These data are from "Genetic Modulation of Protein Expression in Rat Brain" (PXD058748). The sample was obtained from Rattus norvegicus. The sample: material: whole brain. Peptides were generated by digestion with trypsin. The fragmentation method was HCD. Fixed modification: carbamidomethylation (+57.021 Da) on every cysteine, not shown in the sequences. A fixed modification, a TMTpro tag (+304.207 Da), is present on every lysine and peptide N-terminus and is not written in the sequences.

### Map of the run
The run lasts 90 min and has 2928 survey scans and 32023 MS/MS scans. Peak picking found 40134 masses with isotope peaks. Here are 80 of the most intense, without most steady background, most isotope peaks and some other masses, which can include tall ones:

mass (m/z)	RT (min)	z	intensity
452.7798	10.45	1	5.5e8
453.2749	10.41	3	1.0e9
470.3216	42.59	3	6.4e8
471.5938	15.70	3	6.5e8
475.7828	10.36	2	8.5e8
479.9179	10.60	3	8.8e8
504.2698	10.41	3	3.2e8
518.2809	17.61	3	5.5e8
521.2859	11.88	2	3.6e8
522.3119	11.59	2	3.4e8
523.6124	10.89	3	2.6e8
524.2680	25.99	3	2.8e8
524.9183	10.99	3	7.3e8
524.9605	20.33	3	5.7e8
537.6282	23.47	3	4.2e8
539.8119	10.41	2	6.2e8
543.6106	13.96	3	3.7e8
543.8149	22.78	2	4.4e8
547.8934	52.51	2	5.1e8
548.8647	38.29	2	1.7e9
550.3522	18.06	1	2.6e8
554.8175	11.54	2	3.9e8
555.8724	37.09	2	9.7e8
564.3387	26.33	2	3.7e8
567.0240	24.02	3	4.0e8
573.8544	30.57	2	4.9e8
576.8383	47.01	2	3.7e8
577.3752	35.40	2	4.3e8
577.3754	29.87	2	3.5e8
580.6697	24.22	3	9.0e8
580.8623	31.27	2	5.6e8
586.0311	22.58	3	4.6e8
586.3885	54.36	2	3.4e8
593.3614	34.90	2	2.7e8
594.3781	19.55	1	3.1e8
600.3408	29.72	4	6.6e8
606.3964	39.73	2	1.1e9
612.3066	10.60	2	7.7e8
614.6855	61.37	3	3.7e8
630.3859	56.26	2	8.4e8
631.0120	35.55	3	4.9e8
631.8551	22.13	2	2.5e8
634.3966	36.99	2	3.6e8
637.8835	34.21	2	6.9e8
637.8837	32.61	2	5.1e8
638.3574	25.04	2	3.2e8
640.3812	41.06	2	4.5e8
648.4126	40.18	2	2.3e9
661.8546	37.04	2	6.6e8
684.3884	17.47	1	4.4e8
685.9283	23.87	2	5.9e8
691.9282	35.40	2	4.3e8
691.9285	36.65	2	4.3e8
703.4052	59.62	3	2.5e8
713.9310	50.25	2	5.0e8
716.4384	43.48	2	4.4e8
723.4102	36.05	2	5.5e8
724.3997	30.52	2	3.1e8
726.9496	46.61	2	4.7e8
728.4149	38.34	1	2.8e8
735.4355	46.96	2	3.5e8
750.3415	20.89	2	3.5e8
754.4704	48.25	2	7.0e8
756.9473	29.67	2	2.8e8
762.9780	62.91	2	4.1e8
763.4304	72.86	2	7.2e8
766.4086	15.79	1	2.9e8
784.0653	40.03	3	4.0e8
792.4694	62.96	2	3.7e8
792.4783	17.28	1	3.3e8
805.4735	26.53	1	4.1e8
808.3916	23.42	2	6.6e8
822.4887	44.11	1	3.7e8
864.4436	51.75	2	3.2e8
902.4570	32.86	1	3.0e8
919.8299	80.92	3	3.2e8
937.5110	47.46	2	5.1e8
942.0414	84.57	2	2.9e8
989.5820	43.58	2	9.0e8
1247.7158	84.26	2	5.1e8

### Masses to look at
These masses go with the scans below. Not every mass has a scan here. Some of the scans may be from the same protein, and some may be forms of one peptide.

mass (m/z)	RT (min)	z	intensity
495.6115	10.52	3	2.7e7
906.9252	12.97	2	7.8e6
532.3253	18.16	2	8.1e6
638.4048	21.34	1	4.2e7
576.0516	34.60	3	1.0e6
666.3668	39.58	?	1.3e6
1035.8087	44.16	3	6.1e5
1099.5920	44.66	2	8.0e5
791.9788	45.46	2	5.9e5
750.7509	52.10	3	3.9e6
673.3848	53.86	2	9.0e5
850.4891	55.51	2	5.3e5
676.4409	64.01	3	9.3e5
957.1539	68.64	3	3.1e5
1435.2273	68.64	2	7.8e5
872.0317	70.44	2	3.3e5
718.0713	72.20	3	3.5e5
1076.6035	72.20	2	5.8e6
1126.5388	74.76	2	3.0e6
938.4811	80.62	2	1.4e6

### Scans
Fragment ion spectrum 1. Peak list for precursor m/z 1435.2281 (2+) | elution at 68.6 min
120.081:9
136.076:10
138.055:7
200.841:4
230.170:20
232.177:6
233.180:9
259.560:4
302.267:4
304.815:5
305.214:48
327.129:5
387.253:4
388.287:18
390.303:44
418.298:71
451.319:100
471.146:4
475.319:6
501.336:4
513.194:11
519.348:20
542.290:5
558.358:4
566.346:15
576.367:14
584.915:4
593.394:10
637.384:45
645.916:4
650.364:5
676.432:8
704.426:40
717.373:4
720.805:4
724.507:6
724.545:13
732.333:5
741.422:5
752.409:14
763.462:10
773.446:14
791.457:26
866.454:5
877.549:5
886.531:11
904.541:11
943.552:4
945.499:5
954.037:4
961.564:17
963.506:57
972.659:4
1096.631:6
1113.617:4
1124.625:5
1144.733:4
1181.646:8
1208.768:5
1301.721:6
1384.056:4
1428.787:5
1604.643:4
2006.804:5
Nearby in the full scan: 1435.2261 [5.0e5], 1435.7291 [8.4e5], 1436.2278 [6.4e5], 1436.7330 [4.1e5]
Marked peaks:
* 451.319 = y1
* 566.346 = y2
* 637.384 = y3
* 752.409 = y4
* 866.454 = y5
* 963.506 = y6
* 418.298 = b1
* 519.348 = b2
* 576.367 = b3
* 704.426 = b4
* 791.457 = b5
* 904.541 = b6
* 961.564 = b7
* 1124.625 = b8
* 1181.646 = b9
* 945.499 = y6-H2O
* 501.336 = b2-H2O
* 558.358 = b3-H2O
* 773.446 = b5-H2O
* 886.531 = b6-H2O
* 943.552 = b7-H2O
* 390.303 = a1
* 676.432 = a4
* 763.462 = a5
* 1096.631 = a8
* 327.129 = int. DPN
* 513.194 = int. PNDAD
* 120.081 = imm F
* 136.076 = imm Y
* 305.214 = intact tag
Candidate: ITGQSLGYGFVNYSDPNDADK
Certainty: very high
Source protein: a variant or close relative of ELAV-like protein 4 (Elavl4, O09032)

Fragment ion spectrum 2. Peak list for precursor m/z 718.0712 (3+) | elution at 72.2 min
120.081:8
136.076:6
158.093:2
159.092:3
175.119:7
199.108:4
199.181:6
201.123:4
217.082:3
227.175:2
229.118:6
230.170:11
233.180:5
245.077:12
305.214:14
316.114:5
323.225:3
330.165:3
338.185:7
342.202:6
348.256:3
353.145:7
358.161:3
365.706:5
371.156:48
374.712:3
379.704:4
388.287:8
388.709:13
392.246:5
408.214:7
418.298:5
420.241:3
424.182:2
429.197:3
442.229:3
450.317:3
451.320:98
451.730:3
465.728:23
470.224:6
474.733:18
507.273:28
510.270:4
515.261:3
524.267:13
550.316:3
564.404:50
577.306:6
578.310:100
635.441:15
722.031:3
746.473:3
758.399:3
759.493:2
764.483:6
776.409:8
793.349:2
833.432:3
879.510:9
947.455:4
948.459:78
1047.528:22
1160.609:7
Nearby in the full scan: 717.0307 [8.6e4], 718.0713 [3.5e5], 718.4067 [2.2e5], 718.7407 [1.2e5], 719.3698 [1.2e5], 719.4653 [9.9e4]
Marked peaks:
* 451.320 = y1
* 564.404 = y2
* 635.441 = y3
* 764.483 = y4
* 879.510 = y5
* 392.246 = b1
* 507.273 = b2
* 578.310 = b3
* 776.409 = b5
* 833.432 = b6
* 948.459 = b7
* 1047.528 = b8
* 1160.609 = b9
* 746.473 = y4-H2O
* 758.399 = b5-H2O
* 550.316 = a3
* 199.108 = int. PT
* 199.181 = int. LL-CO
* 201.123 = int. LD-CO
* 217.082 = int. DE-CO
* 227.175 = int. LL
* 229.118 = int. LD
* 245.077 = int. DE
* 316.114 = int. DEA
* 342.202 = int. LLD
* 358.161 = int. LDE
* 371.156 = int. PTGD
* 429.197 = int. LDEA
* 470.224 = int. PTGDV
* 305.214 = intact tag
Candidate: SDAPTGDVLLDEALK
Certainty: very high
Source protein: Golgi phosphoprotein 3 (Golph3, Q9ERE4)

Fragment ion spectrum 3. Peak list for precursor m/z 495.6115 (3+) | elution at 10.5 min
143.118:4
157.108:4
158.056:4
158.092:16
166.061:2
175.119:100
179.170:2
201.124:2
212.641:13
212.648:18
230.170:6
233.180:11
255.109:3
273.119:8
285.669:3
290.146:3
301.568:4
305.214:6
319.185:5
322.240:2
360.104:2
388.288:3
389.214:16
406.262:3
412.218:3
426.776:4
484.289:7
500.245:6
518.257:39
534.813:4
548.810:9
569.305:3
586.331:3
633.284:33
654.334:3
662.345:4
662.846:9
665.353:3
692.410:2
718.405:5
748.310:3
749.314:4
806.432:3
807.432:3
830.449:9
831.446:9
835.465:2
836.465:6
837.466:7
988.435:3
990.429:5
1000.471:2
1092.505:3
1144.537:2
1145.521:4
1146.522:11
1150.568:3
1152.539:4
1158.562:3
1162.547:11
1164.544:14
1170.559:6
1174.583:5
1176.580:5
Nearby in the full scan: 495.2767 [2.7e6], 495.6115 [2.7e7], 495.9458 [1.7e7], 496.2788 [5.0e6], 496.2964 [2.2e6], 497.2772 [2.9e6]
Marked peaks:
* 175.119 = y1
* 290.146 = y2
* 389.214 = y3
* 518.257 = y4
* 633.284 = y5
* 748.310 = y6
* 426.776 = b2++
* 484.289 = b3++
* 548.810 = b4++
* 157.108 = y1-H2O
* 158.092 = y1-NH3
* 273.119 = y2-NH3
* 500.245 = y4-H2O
* 360.104 = int. DDE
* 305.214 = intact tag
Candidate: KDDEVDR
Certainty: very high
Source protein: Inositol 1,4,5-trisphosphate-gated calcium channel ITPR1 (Itpr1, P29994)

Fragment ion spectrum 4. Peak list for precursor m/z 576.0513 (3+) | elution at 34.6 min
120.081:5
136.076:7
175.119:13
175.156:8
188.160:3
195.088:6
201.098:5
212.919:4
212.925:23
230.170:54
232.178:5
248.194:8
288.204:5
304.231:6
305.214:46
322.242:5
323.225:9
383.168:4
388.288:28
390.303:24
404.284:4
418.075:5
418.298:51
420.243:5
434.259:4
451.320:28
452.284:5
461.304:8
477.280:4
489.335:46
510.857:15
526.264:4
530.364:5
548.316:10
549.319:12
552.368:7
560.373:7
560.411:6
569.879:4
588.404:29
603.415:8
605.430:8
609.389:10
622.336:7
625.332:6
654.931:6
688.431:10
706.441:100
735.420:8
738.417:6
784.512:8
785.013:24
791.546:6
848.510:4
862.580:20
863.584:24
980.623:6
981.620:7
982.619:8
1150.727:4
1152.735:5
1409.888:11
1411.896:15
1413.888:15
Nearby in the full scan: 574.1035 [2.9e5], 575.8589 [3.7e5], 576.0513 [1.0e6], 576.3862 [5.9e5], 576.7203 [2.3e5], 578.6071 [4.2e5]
Marked peaks:
* 451.320 = y1
* 552.368 = y2
* 609.389 = y3
* 706.441 = y4
* 569.879 = y5++
* 654.931 = y7++
* 418.298 = b1
* 489.335 = b2
* 588.404 = b3
* 510.857 = b4++
* 688.431 = y4-H2O
* 390.303 = a1
* 560.411 = a3
* 603.415 = int. AVK
* 305.214 = intact tag
Candidate: LAVKPGTK
Certainty: very high
Source protein: Poly [ADP-ribose] polymerase 1 (Parp1, P27008)

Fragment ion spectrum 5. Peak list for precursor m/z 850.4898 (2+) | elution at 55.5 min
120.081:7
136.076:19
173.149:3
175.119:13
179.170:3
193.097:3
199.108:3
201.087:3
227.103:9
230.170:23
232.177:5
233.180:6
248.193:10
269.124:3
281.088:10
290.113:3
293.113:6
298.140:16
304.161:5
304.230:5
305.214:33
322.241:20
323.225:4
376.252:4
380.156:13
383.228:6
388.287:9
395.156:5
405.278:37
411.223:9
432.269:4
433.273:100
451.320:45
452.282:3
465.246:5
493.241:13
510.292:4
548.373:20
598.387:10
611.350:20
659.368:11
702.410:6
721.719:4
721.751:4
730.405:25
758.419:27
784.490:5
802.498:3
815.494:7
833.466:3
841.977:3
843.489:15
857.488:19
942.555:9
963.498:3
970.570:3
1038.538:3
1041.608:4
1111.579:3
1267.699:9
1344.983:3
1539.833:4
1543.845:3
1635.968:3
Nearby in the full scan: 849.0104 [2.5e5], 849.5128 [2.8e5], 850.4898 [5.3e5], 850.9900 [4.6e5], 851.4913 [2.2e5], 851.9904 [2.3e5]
Marked peaks:
* 451.320 = y1
* 611.350 = y2
* 758.419 = y3
* 857.488 = y4
* 970.570 = y5
* 1041.608 = y6
* 1267.699 = y8
* 433.273 = b1
* 659.368 = b3
* 730.405 = b4
* 843.489 = b5
* 942.555 = b6
* 405.278 = a1
* 702.410 = a4
* 815.494 = a5
* 841.977 = parent-NH3++
* 199.108 = int. PE-CO
* 201.087 = int. EA
* 227.103 = int. PE
* 298.140 = int. PEA
* 411.223 = int. PEAI
* 510.292 = int. PEAIV
* 120.081 = imm F
* 305.214 = intact tag
Candidate: QPEAIVFCK
Certainty: very high
Source protein: E3 ubiquitin-protein ligase listerin (Ltn1, F1M9Q3)

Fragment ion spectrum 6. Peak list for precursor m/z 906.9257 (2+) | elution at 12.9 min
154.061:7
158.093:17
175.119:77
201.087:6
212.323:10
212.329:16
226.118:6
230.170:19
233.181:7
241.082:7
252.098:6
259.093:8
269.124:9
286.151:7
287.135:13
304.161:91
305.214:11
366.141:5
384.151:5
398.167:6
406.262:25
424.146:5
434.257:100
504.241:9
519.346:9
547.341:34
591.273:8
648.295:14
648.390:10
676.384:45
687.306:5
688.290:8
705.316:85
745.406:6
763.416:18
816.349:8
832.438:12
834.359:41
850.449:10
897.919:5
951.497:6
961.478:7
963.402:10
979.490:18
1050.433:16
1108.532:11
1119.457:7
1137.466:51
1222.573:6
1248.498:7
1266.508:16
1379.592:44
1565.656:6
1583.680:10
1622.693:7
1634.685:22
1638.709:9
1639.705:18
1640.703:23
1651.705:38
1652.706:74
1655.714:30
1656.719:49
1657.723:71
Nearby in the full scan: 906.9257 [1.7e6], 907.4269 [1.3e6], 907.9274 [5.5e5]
Marked peaks:
* 175.119 = y1
* 304.161 = y2
* 504.241 = y4
* 591.273 = y5
* 648.295 = y6
* 705.316 = y7
* 834.359 = y8
* 963.402 = y9
* 1050.433 = y10
* 1137.466 = y11
* 1266.508 = y12
* 1379.592 = y13
* 434.257 = b1
* 547.341 = b2
* 676.384 = b3
* 763.416 = b4
* 850.449 = b5
* 979.490 = b6
* 1108.532 = b7
* 1222.573 = b9
* 158.093 = y1-NH3
* 286.151 = y2-H2O
* 287.135 = y2-NH3
* 687.306 = y7-H2O
* 688.290 = y7-NH3
* 816.349 = y8-H2O
* 1119.457 = y11-H2O
* 1248.498 = y12-H2O
* 745.406 = b4-H2O
* 832.438 = b5-H2O
* 961.478 = b6-H2O
* 406.262 = a1
* 519.346 = a2
* 648.390 = a3
* 951.497 = a6
* 897.919 = parent-H2O++
* 201.087 = int. AE
* 241.082 = int. EE-H2O
* 259.093 = int. EE
* 305.214 = intact tag
Candidate: ELESSEEGGSAEER
Certainty: very high
Source protein: Similar to human chromosome 17 open reading frame 75 (C10h17orf75, D3ZEJ9)

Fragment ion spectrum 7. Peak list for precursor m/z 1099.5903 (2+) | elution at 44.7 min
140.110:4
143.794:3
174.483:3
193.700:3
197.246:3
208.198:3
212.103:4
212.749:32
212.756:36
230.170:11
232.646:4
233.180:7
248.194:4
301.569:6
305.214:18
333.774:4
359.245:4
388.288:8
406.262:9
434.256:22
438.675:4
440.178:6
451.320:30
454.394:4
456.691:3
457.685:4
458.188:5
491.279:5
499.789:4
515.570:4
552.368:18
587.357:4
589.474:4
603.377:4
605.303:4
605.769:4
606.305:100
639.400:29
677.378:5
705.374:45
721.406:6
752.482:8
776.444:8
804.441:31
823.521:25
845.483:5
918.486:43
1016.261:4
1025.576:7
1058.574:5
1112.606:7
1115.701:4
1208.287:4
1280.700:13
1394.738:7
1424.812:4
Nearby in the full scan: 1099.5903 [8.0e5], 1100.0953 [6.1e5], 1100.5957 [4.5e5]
Marked peaks:
* 451.320 = y1
* 552.368 = y2
* 639.400 = y3
* 752.482 = y4
* 823.521 = y5
* 1025.576 = y7
* 1112.606 = y8
* 1280.700 = y10
* 1394.738 = y11
* 434.256 = b1
* 491.279 = b2
* 606.305 = b3
* 705.374 = b4
* 804.441 = b5
* 918.486 = b6
* 406.262 = a1
* 677.378 = a4
* 776.444 = a5
* 212.103 = int. NP
* 458.188 = int. PASSD
* 305.214 = intact tag
Candidate: EGDVVNPASSDALSTK
Certainty: very high
Source protein: WD repeat-containing protein 44 (Wdr44, Q9R037)

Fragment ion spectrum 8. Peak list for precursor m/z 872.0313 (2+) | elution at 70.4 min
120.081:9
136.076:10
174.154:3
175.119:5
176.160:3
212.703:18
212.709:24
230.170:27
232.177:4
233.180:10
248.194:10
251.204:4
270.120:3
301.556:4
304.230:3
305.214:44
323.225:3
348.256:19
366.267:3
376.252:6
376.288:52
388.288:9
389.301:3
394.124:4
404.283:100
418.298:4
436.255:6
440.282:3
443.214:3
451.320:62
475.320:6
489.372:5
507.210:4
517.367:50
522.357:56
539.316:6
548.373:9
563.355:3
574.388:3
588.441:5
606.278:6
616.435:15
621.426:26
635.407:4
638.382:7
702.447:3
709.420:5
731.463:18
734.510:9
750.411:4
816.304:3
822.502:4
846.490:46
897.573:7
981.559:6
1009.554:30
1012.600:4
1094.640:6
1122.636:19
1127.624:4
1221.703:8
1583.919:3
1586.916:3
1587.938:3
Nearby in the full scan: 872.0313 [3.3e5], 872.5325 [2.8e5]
Marked peaks:
* 451.320 = y1
* 522.357 = y2
* 621.426 = y3
* 734.510 = y4
* 897.573 = y5
* 1012.600 = y6
* 1127.624 = y7
* 404.283 = b1
* 517.367 = b2
* 616.435 = b3
* 731.463 = b4
* 846.490 = b5
* 1009.554 = b6
* 1122.636 = b7
* 1221.703 = b8
* 376.288 = a1
* 489.372 = a2
* 588.441 = a3
* 981.559 = a6
* 1094.640 = a7
* 394.124 = int. DDY
* 443.214 = int. IVDD
* 507.210 = int. DDYL
* 136.076 = imm Y
* 305.214 = intact tag
Candidate: VIVDDYLVAK
Certainty: very high
Source protein: Sorting nexin 13 (Snx13, A0A8I6GI34)

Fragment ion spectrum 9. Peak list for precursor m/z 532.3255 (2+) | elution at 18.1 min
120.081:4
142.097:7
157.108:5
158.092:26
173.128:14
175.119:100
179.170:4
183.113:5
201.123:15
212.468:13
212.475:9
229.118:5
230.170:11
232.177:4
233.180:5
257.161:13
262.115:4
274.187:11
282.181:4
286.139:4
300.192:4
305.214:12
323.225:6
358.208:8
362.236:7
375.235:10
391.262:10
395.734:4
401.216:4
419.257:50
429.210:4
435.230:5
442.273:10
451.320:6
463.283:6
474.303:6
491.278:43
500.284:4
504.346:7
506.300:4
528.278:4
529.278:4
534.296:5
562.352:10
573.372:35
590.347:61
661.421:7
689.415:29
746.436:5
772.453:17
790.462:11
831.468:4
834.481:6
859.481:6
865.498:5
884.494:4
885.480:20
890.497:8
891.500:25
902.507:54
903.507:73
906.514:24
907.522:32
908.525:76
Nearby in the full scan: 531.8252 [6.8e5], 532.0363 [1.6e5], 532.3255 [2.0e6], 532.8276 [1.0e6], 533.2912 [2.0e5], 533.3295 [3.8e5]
Marked peaks:
* 175.119 = y1
* 274.187 = y2
* 375.235 = y3
* 474.303 = y4
* 573.372 = y5
* 362.236 = b1
* 491.278 = b2
* 590.347 = b3
* 689.415 = b4
* 790.462 = b5
* 157.108 = y1-H2O
* 158.092 = y1-NH3
* 257.161 = y2-NH3
* 358.208 = y3-NH3
* 772.453 = b5-H2O
* 463.283 = a2
* 562.352 = a3
* 661.421 = a4
* 282.181 = int. VVT-H2O
* 300.192 = int. VVT
* 305.214 = intact tag
Candidate: GEVVTVR
Certainty: very high
Source protein: Golgi resident protein GCP60 (Acbd3, Q7TNY6)

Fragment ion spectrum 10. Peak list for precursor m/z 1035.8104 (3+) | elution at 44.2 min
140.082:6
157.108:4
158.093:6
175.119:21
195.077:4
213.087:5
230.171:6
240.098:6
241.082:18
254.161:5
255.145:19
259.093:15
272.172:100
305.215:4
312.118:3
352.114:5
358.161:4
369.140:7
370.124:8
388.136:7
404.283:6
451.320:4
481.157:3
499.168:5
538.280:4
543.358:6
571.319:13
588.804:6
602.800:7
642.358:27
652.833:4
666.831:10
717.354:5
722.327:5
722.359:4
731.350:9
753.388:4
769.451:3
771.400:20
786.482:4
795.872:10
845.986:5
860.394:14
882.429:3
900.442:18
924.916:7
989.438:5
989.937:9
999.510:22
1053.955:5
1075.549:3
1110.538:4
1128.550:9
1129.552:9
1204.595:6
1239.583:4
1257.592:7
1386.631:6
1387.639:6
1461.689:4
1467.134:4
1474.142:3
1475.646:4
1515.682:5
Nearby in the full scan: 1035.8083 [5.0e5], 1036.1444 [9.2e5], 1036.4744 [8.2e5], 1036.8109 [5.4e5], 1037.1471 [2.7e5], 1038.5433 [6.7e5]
Marked peaks:
* 175.119 = y1
* 272.172 = y2
* 571.319 = y5
* 642.358 = y6
* 771.400 = y7
* 900.442 = y8
* 999.510 = y9
* 1128.550 = y10
* 1257.592 = y11
* 1386.631 = y12
* 1515.682 = y13
* 404.283 = b1
* 786.482 = b4
* 1075.549 = b6
* 538.280 = b6++
* 1204.595 = b7
* 602.800 = b7++
* 666.831 = b8++
* 1461.689 = b9
* 731.350 = b9++
* 795.872 = b10++
* 860.394 = b11++
* 924.916 = b12++
* 989.438 = b13++
* 1053.955 = b14++
* 157.108 = y1-H2O
* 158.093 = y1-NH3
* 254.161 = y2-H2O
* 255.145 = y2-NH3
* 753.388 = y7-H2O
* 882.429 = y8-H2O
* 1110.538 = y10-H2O
* 1239.583 = y11-H2O
* 543.358 = b2-NH3
* 769.451 = b4-NH3
* 241.082 = int. EE-H2O
* 259.093 = int. EE
* 358.161 = int. EEV
* 370.124 = int. EEE-H2O
* 388.136 = int. EEE
* 305.215 = intact tag
* 989.937 = b13++ isotope
* 1129.552 = y10 isotope
* 1387.639 = y12 isotope
Candidate: VRPECEEQEEEEEEVEEAGLEPR
Certainty: very high
Source protein: NAC alpha domain containing (Nacad, A0ABK0L8A8)

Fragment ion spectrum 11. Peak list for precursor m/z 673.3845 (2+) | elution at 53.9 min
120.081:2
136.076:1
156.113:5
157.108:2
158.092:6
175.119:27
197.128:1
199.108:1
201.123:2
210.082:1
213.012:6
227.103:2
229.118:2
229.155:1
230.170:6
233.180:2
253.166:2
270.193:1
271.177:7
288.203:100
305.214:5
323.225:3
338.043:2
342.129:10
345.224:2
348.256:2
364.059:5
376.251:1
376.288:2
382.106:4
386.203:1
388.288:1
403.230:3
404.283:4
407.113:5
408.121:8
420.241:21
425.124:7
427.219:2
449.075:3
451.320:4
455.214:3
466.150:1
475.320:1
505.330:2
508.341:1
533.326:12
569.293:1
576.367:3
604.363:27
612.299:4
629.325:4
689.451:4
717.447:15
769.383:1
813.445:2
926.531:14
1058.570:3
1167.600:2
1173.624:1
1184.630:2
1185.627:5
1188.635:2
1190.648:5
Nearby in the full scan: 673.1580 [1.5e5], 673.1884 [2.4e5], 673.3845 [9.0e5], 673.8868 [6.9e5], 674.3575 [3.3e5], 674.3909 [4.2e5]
Marked peaks:
* 175.119 = y1
* 288.203 = y2
* 403.230 = y3
* 629.325 = y5
* 813.445 = y7
* 926.531 = y8
* 420.241 = b1
* 533.326 = b2
* 604.363 = b3
* 717.447 = b4
* 1058.570 = b7
* 157.108 = y1-H2O
* 158.092 = y1-NH3
* 270.193 = y2-H2O
* 271.177 = y2-NH3
* 386.203 = y3-NH3
* 612.299 = y5-NH3
* 505.330 = a2
* 576.367 = a3
* 689.451 = a4
* 199.108 = int. PE-CO
* 201.123 = int. DI-CO
* 227.103 = int. PE
* 229.118 = int. DI
* 342.129 = int. PED
* 455.214 = int. LPED
* 305.214 = intact tag
Candidate: DLALPEDIR
Certainty: very high
Source protein: Unconventional myosin-X (Myo10, D3ZJP6)

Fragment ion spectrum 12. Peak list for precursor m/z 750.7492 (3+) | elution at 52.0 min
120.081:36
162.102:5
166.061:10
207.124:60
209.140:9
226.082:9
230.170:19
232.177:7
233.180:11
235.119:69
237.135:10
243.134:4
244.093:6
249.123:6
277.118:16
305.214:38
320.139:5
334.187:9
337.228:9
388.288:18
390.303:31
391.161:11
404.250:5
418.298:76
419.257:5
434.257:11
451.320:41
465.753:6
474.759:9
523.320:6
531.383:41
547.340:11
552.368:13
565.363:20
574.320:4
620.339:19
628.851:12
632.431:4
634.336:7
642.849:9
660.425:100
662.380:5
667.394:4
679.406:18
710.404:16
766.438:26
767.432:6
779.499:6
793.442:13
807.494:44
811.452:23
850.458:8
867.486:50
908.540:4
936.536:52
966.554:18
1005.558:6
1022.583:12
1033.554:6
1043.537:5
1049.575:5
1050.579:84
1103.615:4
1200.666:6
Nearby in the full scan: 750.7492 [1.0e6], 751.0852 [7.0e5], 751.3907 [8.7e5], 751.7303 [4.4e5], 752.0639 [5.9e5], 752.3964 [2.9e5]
Marked peaks:
* 451.320 = y1
* 565.363 = y2
* 679.406 = y3
* 766.438 = y4
* 867.486 = y5
* 966.554 = y6
* 1103.615 = y7
* 1200.666 = y8
* 418.298 = b1
* 531.383 = b2
* 660.425 = b3
* 807.494 = b4
* 936.536 = b5
* 1050.579 = b6
* 642.849 = b8++
* 662.380 = y3-NH3
* 850.458 = y5-NH3
* 1033.554 = b6-NH3
* 634.336 = b8-NH3++
* 390.303 = a1
* 632.431 = a3
* 779.499 = a4
* 908.540 = a5
* 1022.583 = a6
* 207.124 = int. PH-CO
* 209.140 = int. HV-CO
* 226.082 = int. EN-H2O
* 235.119 = int. PH
* 237.135 = int. HV
* 243.134 = int. LE
* 244.093 = int. EN
* 249.123 = int. EF-CO
* 277.118 = int. EF
* 334.187 = int. PHV
* 391.161 = int. FEN
* 120.081 = imm F
* 305.214 = intact tag
Candidate: ILEFENPHVTSNNK
Certainty: very high
Source protein: Intraflagellar transport protein 22 homolog (Ift22, Q5FVJ7)

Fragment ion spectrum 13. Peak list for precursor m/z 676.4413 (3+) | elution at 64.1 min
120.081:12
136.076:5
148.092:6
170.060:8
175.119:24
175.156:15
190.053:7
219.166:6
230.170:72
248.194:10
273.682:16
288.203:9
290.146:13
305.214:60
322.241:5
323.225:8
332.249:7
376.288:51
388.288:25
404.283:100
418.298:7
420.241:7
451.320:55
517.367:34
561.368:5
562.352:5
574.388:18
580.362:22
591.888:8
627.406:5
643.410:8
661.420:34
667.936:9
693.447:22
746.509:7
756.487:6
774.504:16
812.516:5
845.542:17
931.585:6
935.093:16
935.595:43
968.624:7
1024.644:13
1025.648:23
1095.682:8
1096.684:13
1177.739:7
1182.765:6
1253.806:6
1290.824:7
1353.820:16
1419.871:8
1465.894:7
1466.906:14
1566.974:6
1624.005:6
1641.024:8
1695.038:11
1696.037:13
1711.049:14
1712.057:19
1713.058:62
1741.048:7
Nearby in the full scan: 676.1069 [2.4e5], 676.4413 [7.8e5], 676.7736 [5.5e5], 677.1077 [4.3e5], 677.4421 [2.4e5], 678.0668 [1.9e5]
Marked peaks:
* 451.320 = y1
* 580.362 = y2
* 693.447 = y3
* 1182.765 = y5
* 591.888 = y5++
* 1253.806 = y6
* 627.406 = y6++
* 812.516 = y10++
* 404.283 = b1
* 517.367 = b2
* 574.388 = b3
* 661.420 = b4
* 774.504 = b5
* 845.542 = b6
* 667.936 = b8++
* 562.352 = y2-H2O
* 643.410 = b4-H2O
* 756.487 = b5-H2O
* 376.288 = a1
* 746.509 = a5
* 561.368 = int. AGK
* 305.214 = intact tag
Candidate: VLGSIAGKLEK
Certainty: very high
Source protein: Inositol 1,4,5-trisphosphate-gated calcium channel ITPR1 (Itpr1, P29994)

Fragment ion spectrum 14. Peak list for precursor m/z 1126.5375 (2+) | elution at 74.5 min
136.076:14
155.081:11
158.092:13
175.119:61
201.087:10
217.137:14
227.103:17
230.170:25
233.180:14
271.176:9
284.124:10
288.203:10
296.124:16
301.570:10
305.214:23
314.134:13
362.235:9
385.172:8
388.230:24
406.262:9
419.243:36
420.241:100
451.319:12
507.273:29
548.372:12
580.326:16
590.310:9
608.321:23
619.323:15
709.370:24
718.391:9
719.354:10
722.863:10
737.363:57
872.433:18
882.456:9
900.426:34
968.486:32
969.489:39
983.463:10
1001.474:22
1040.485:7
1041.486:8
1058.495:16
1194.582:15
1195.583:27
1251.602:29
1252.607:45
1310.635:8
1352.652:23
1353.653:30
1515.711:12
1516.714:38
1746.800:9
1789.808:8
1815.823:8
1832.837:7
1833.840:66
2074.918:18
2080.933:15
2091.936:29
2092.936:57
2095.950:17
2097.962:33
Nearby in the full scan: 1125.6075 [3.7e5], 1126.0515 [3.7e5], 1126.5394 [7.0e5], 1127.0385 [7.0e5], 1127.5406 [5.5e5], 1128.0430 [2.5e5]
Marked peaks:
* 175.119 = y1
* 288.203 = y2
* 419.243 = y3
* 619.323 = y5
* 718.391 = y6
* 968.486 = y8
* 1194.582 = y10
* 1251.602 = y11
* 1352.652 = y12
* 1515.711 = y13
* 1832.837 = y16
* 420.241 = b1
* 507.273 = b2
* 608.321 = b3
* 737.363 = b4
* 900.426 = b5
* 1001.474 = b6
* 1058.495 = b7
* 1833.840 = b14
* 158.092 = y1-NH3
* 271.176 = y2-NH3
* 590.310 = b3-H2O
* 719.354 = b4-H2O
* 983.463 = b6-H2O
* 1040.485 = b7-H2O
* 1815.823 = b14-H2O
* 580.326 = a3
* 709.370 = a4
* 872.433 = a5
* 155.081 = int. GP
* 201.087 = int. AE
* 227.103 = int. PE
* 284.124 = int. GPE
* 296.124 = int. PES-H2O
* 314.134 = int. PES
* 385.172 = int. TGPE
* 136.076 = imm Y
* 305.214 = intact tag
* 969.489 = y8 isotope
* 1041.486 = b7-H2O isotope
* 1353.653 = y12 isotope
Candidate: DSTEYTGPESYVAEMIR
Certainty: very high
Source protein: Inositol 1,4,5-trisphosphate-gated calcium channel ITPR1 (Itpr1, P29994)

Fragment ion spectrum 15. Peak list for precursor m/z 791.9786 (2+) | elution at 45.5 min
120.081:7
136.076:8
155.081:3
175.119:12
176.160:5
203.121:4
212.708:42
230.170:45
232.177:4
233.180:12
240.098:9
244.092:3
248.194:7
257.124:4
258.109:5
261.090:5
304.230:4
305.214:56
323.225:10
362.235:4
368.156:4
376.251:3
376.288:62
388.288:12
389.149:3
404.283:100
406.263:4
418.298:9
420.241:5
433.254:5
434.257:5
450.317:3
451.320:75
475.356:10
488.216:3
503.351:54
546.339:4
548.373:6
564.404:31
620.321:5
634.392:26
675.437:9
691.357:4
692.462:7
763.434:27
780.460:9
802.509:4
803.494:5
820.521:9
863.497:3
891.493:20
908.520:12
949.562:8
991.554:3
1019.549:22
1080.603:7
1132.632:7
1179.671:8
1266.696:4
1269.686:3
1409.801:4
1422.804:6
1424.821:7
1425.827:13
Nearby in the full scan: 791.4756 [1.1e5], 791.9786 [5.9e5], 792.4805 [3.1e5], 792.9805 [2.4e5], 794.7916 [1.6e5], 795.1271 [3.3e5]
Marked peaks:
* 451.320 = y1
* 564.404 = y2
* 692.462 = y3
* 820.521 = y4
* 949.562 = y5
* 1080.603 = y6
* 1179.671 = y7
* 404.283 = b1
* 503.351 = b2
* 634.392 = b3
* 763.434 = b4
* 891.493 = b5
* 1019.549 = b6
* 1132.632 = b7
* 675.437 = y3-NH3
* 802.509 = y4-H2O
* 803.494 = y4-NH3
* 376.288 = a1
* 475.356 = a2
* 863.497 = a5
* 991.554 = a6
* 240.098 = int. EQ-H2O
* 257.124 = int. QQ
* 258.109 = int. EQ
* 261.090 = int. ME
* 389.149 = int. MEQ
* 488.216 = int. VMEQ
* 305.214 = intact tag
Candidate: VVMEQQLK
Certainty: very high
Source protein: Inositol polyphosphate-5-phosphatase F (Inpp5f, A0A8I5ZLP4)

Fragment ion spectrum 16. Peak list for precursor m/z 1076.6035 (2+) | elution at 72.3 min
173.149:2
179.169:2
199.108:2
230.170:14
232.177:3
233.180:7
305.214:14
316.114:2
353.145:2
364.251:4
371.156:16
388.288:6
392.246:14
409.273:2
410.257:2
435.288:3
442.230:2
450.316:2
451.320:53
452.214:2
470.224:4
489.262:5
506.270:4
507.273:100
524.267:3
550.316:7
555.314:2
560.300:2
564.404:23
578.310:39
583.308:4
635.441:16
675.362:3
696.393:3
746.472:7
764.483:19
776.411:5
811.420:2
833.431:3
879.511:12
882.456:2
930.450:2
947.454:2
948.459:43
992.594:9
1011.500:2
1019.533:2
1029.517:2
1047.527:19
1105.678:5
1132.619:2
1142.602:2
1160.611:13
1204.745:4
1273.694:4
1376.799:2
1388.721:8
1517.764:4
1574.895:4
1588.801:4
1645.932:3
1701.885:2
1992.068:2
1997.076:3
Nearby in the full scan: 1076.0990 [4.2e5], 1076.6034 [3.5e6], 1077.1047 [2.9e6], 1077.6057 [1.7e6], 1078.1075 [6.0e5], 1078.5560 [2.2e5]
The same neutral mass as scan 2, in a different charge state and at about the same time. The peaks in common include scan 2's b7, b8, b9, y1, y2, y3, y4 and y5.
Marked peaks:
* 451.320 = y1
* 564.404 = y2
* 635.441 = y3
* 764.483 = y4
* 879.511 = y5
* 992.594 = y6
* 1105.678 = y7
* 1204.745 = y8
* 1376.799 = y10
* 1574.895 = y12
* 1645.932 = y13
* 392.246 = b1
* 507.273 = b2
* 578.310 = b3
* 675.362 = b4
* 776.411 = b5
* 833.431 = b6
* 948.459 = b7
* 1047.527 = b8
* 1160.611 = b9
* 1273.694 = b10
* 1388.721 = b11
* 1517.764 = b12
* 1588.801 = b13
* 1701.885 = b14
* 746.472 = y4-H2O
* 489.262 = b2-H2O
* 560.300 = b3-H2O
* 930.450 = b7-H2O
* 1029.517 = b8-H2O
* 1142.602 = b9-H2O
* 364.251 = a1
* 550.316 = a3
* 1019.533 = a8
* 1132.619 = a9
* 199.108 = int. PT
* 316.114 = int. DEA
* 371.156 = int. PTGD
* 470.224 = int. PTGDV
* 583.308 = int. PTGDVL
* 305.214 = intact tag
Candidate: SDAPTGDVLLDEALK
Certainty: very high
Source protein: Golgi phosphoprotein 3 (Golph3, Q9ERE4)

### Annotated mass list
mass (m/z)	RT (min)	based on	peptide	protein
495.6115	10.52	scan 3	KDDEVDR	Itpr1
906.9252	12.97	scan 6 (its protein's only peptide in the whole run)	ELESSEEGGSAEER	C10h17orf75 (rests on one peptide)
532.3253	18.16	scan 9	GEVVTVR	Acbd3
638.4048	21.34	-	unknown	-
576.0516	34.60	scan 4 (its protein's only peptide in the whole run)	LAVKPGTK	Parp1 (rests on one peptide)
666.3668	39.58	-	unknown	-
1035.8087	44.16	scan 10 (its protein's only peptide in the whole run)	VRPECEEQEEEEEEVEEAGLEPR	Nacad (rests on one peptide)
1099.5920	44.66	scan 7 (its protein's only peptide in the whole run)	EGDVVNPASSDALSTK	Wdr44 (rests on one peptide)
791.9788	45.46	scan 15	VVMEQQLK	Inpp5f
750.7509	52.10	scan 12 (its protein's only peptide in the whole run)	ILEFENPHVTSNNK	Ift22 (rests on one peptide)
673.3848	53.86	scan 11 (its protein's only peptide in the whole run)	DLALPEDIR	Myo10 (rests on one peptide)
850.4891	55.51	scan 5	QPEAIVFCK	Ltn1
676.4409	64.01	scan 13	VLGSIAGKLEK	Itpr1
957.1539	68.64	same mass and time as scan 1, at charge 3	ITGQSLGYGFVNYSDPNDADK	a variant or close relative of Elavl4
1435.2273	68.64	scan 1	ITGQSLGYGFVNYSDPNDADK	a variant or close relative of Elavl4
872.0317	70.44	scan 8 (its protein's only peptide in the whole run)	VIVDDYLVAK	Snx13 (rests on one peptide)
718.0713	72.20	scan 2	SDAPTGDVLLDEALK	Golph3
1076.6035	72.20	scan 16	SDAPTGDVLLDEALK	Golph3
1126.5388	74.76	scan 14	DSTEYTGPESYVAEMIR	Itpr1
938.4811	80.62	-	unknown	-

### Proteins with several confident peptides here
- Scans 3, 13 and 14: 3 peptides of Inositol 1,4,5-trisphosphate-gated calcium channel ITPR1 (Itpr1, P29994). These scans cover residues 452-462, 1887-1893 and 2652-2668 of its 2750 residues.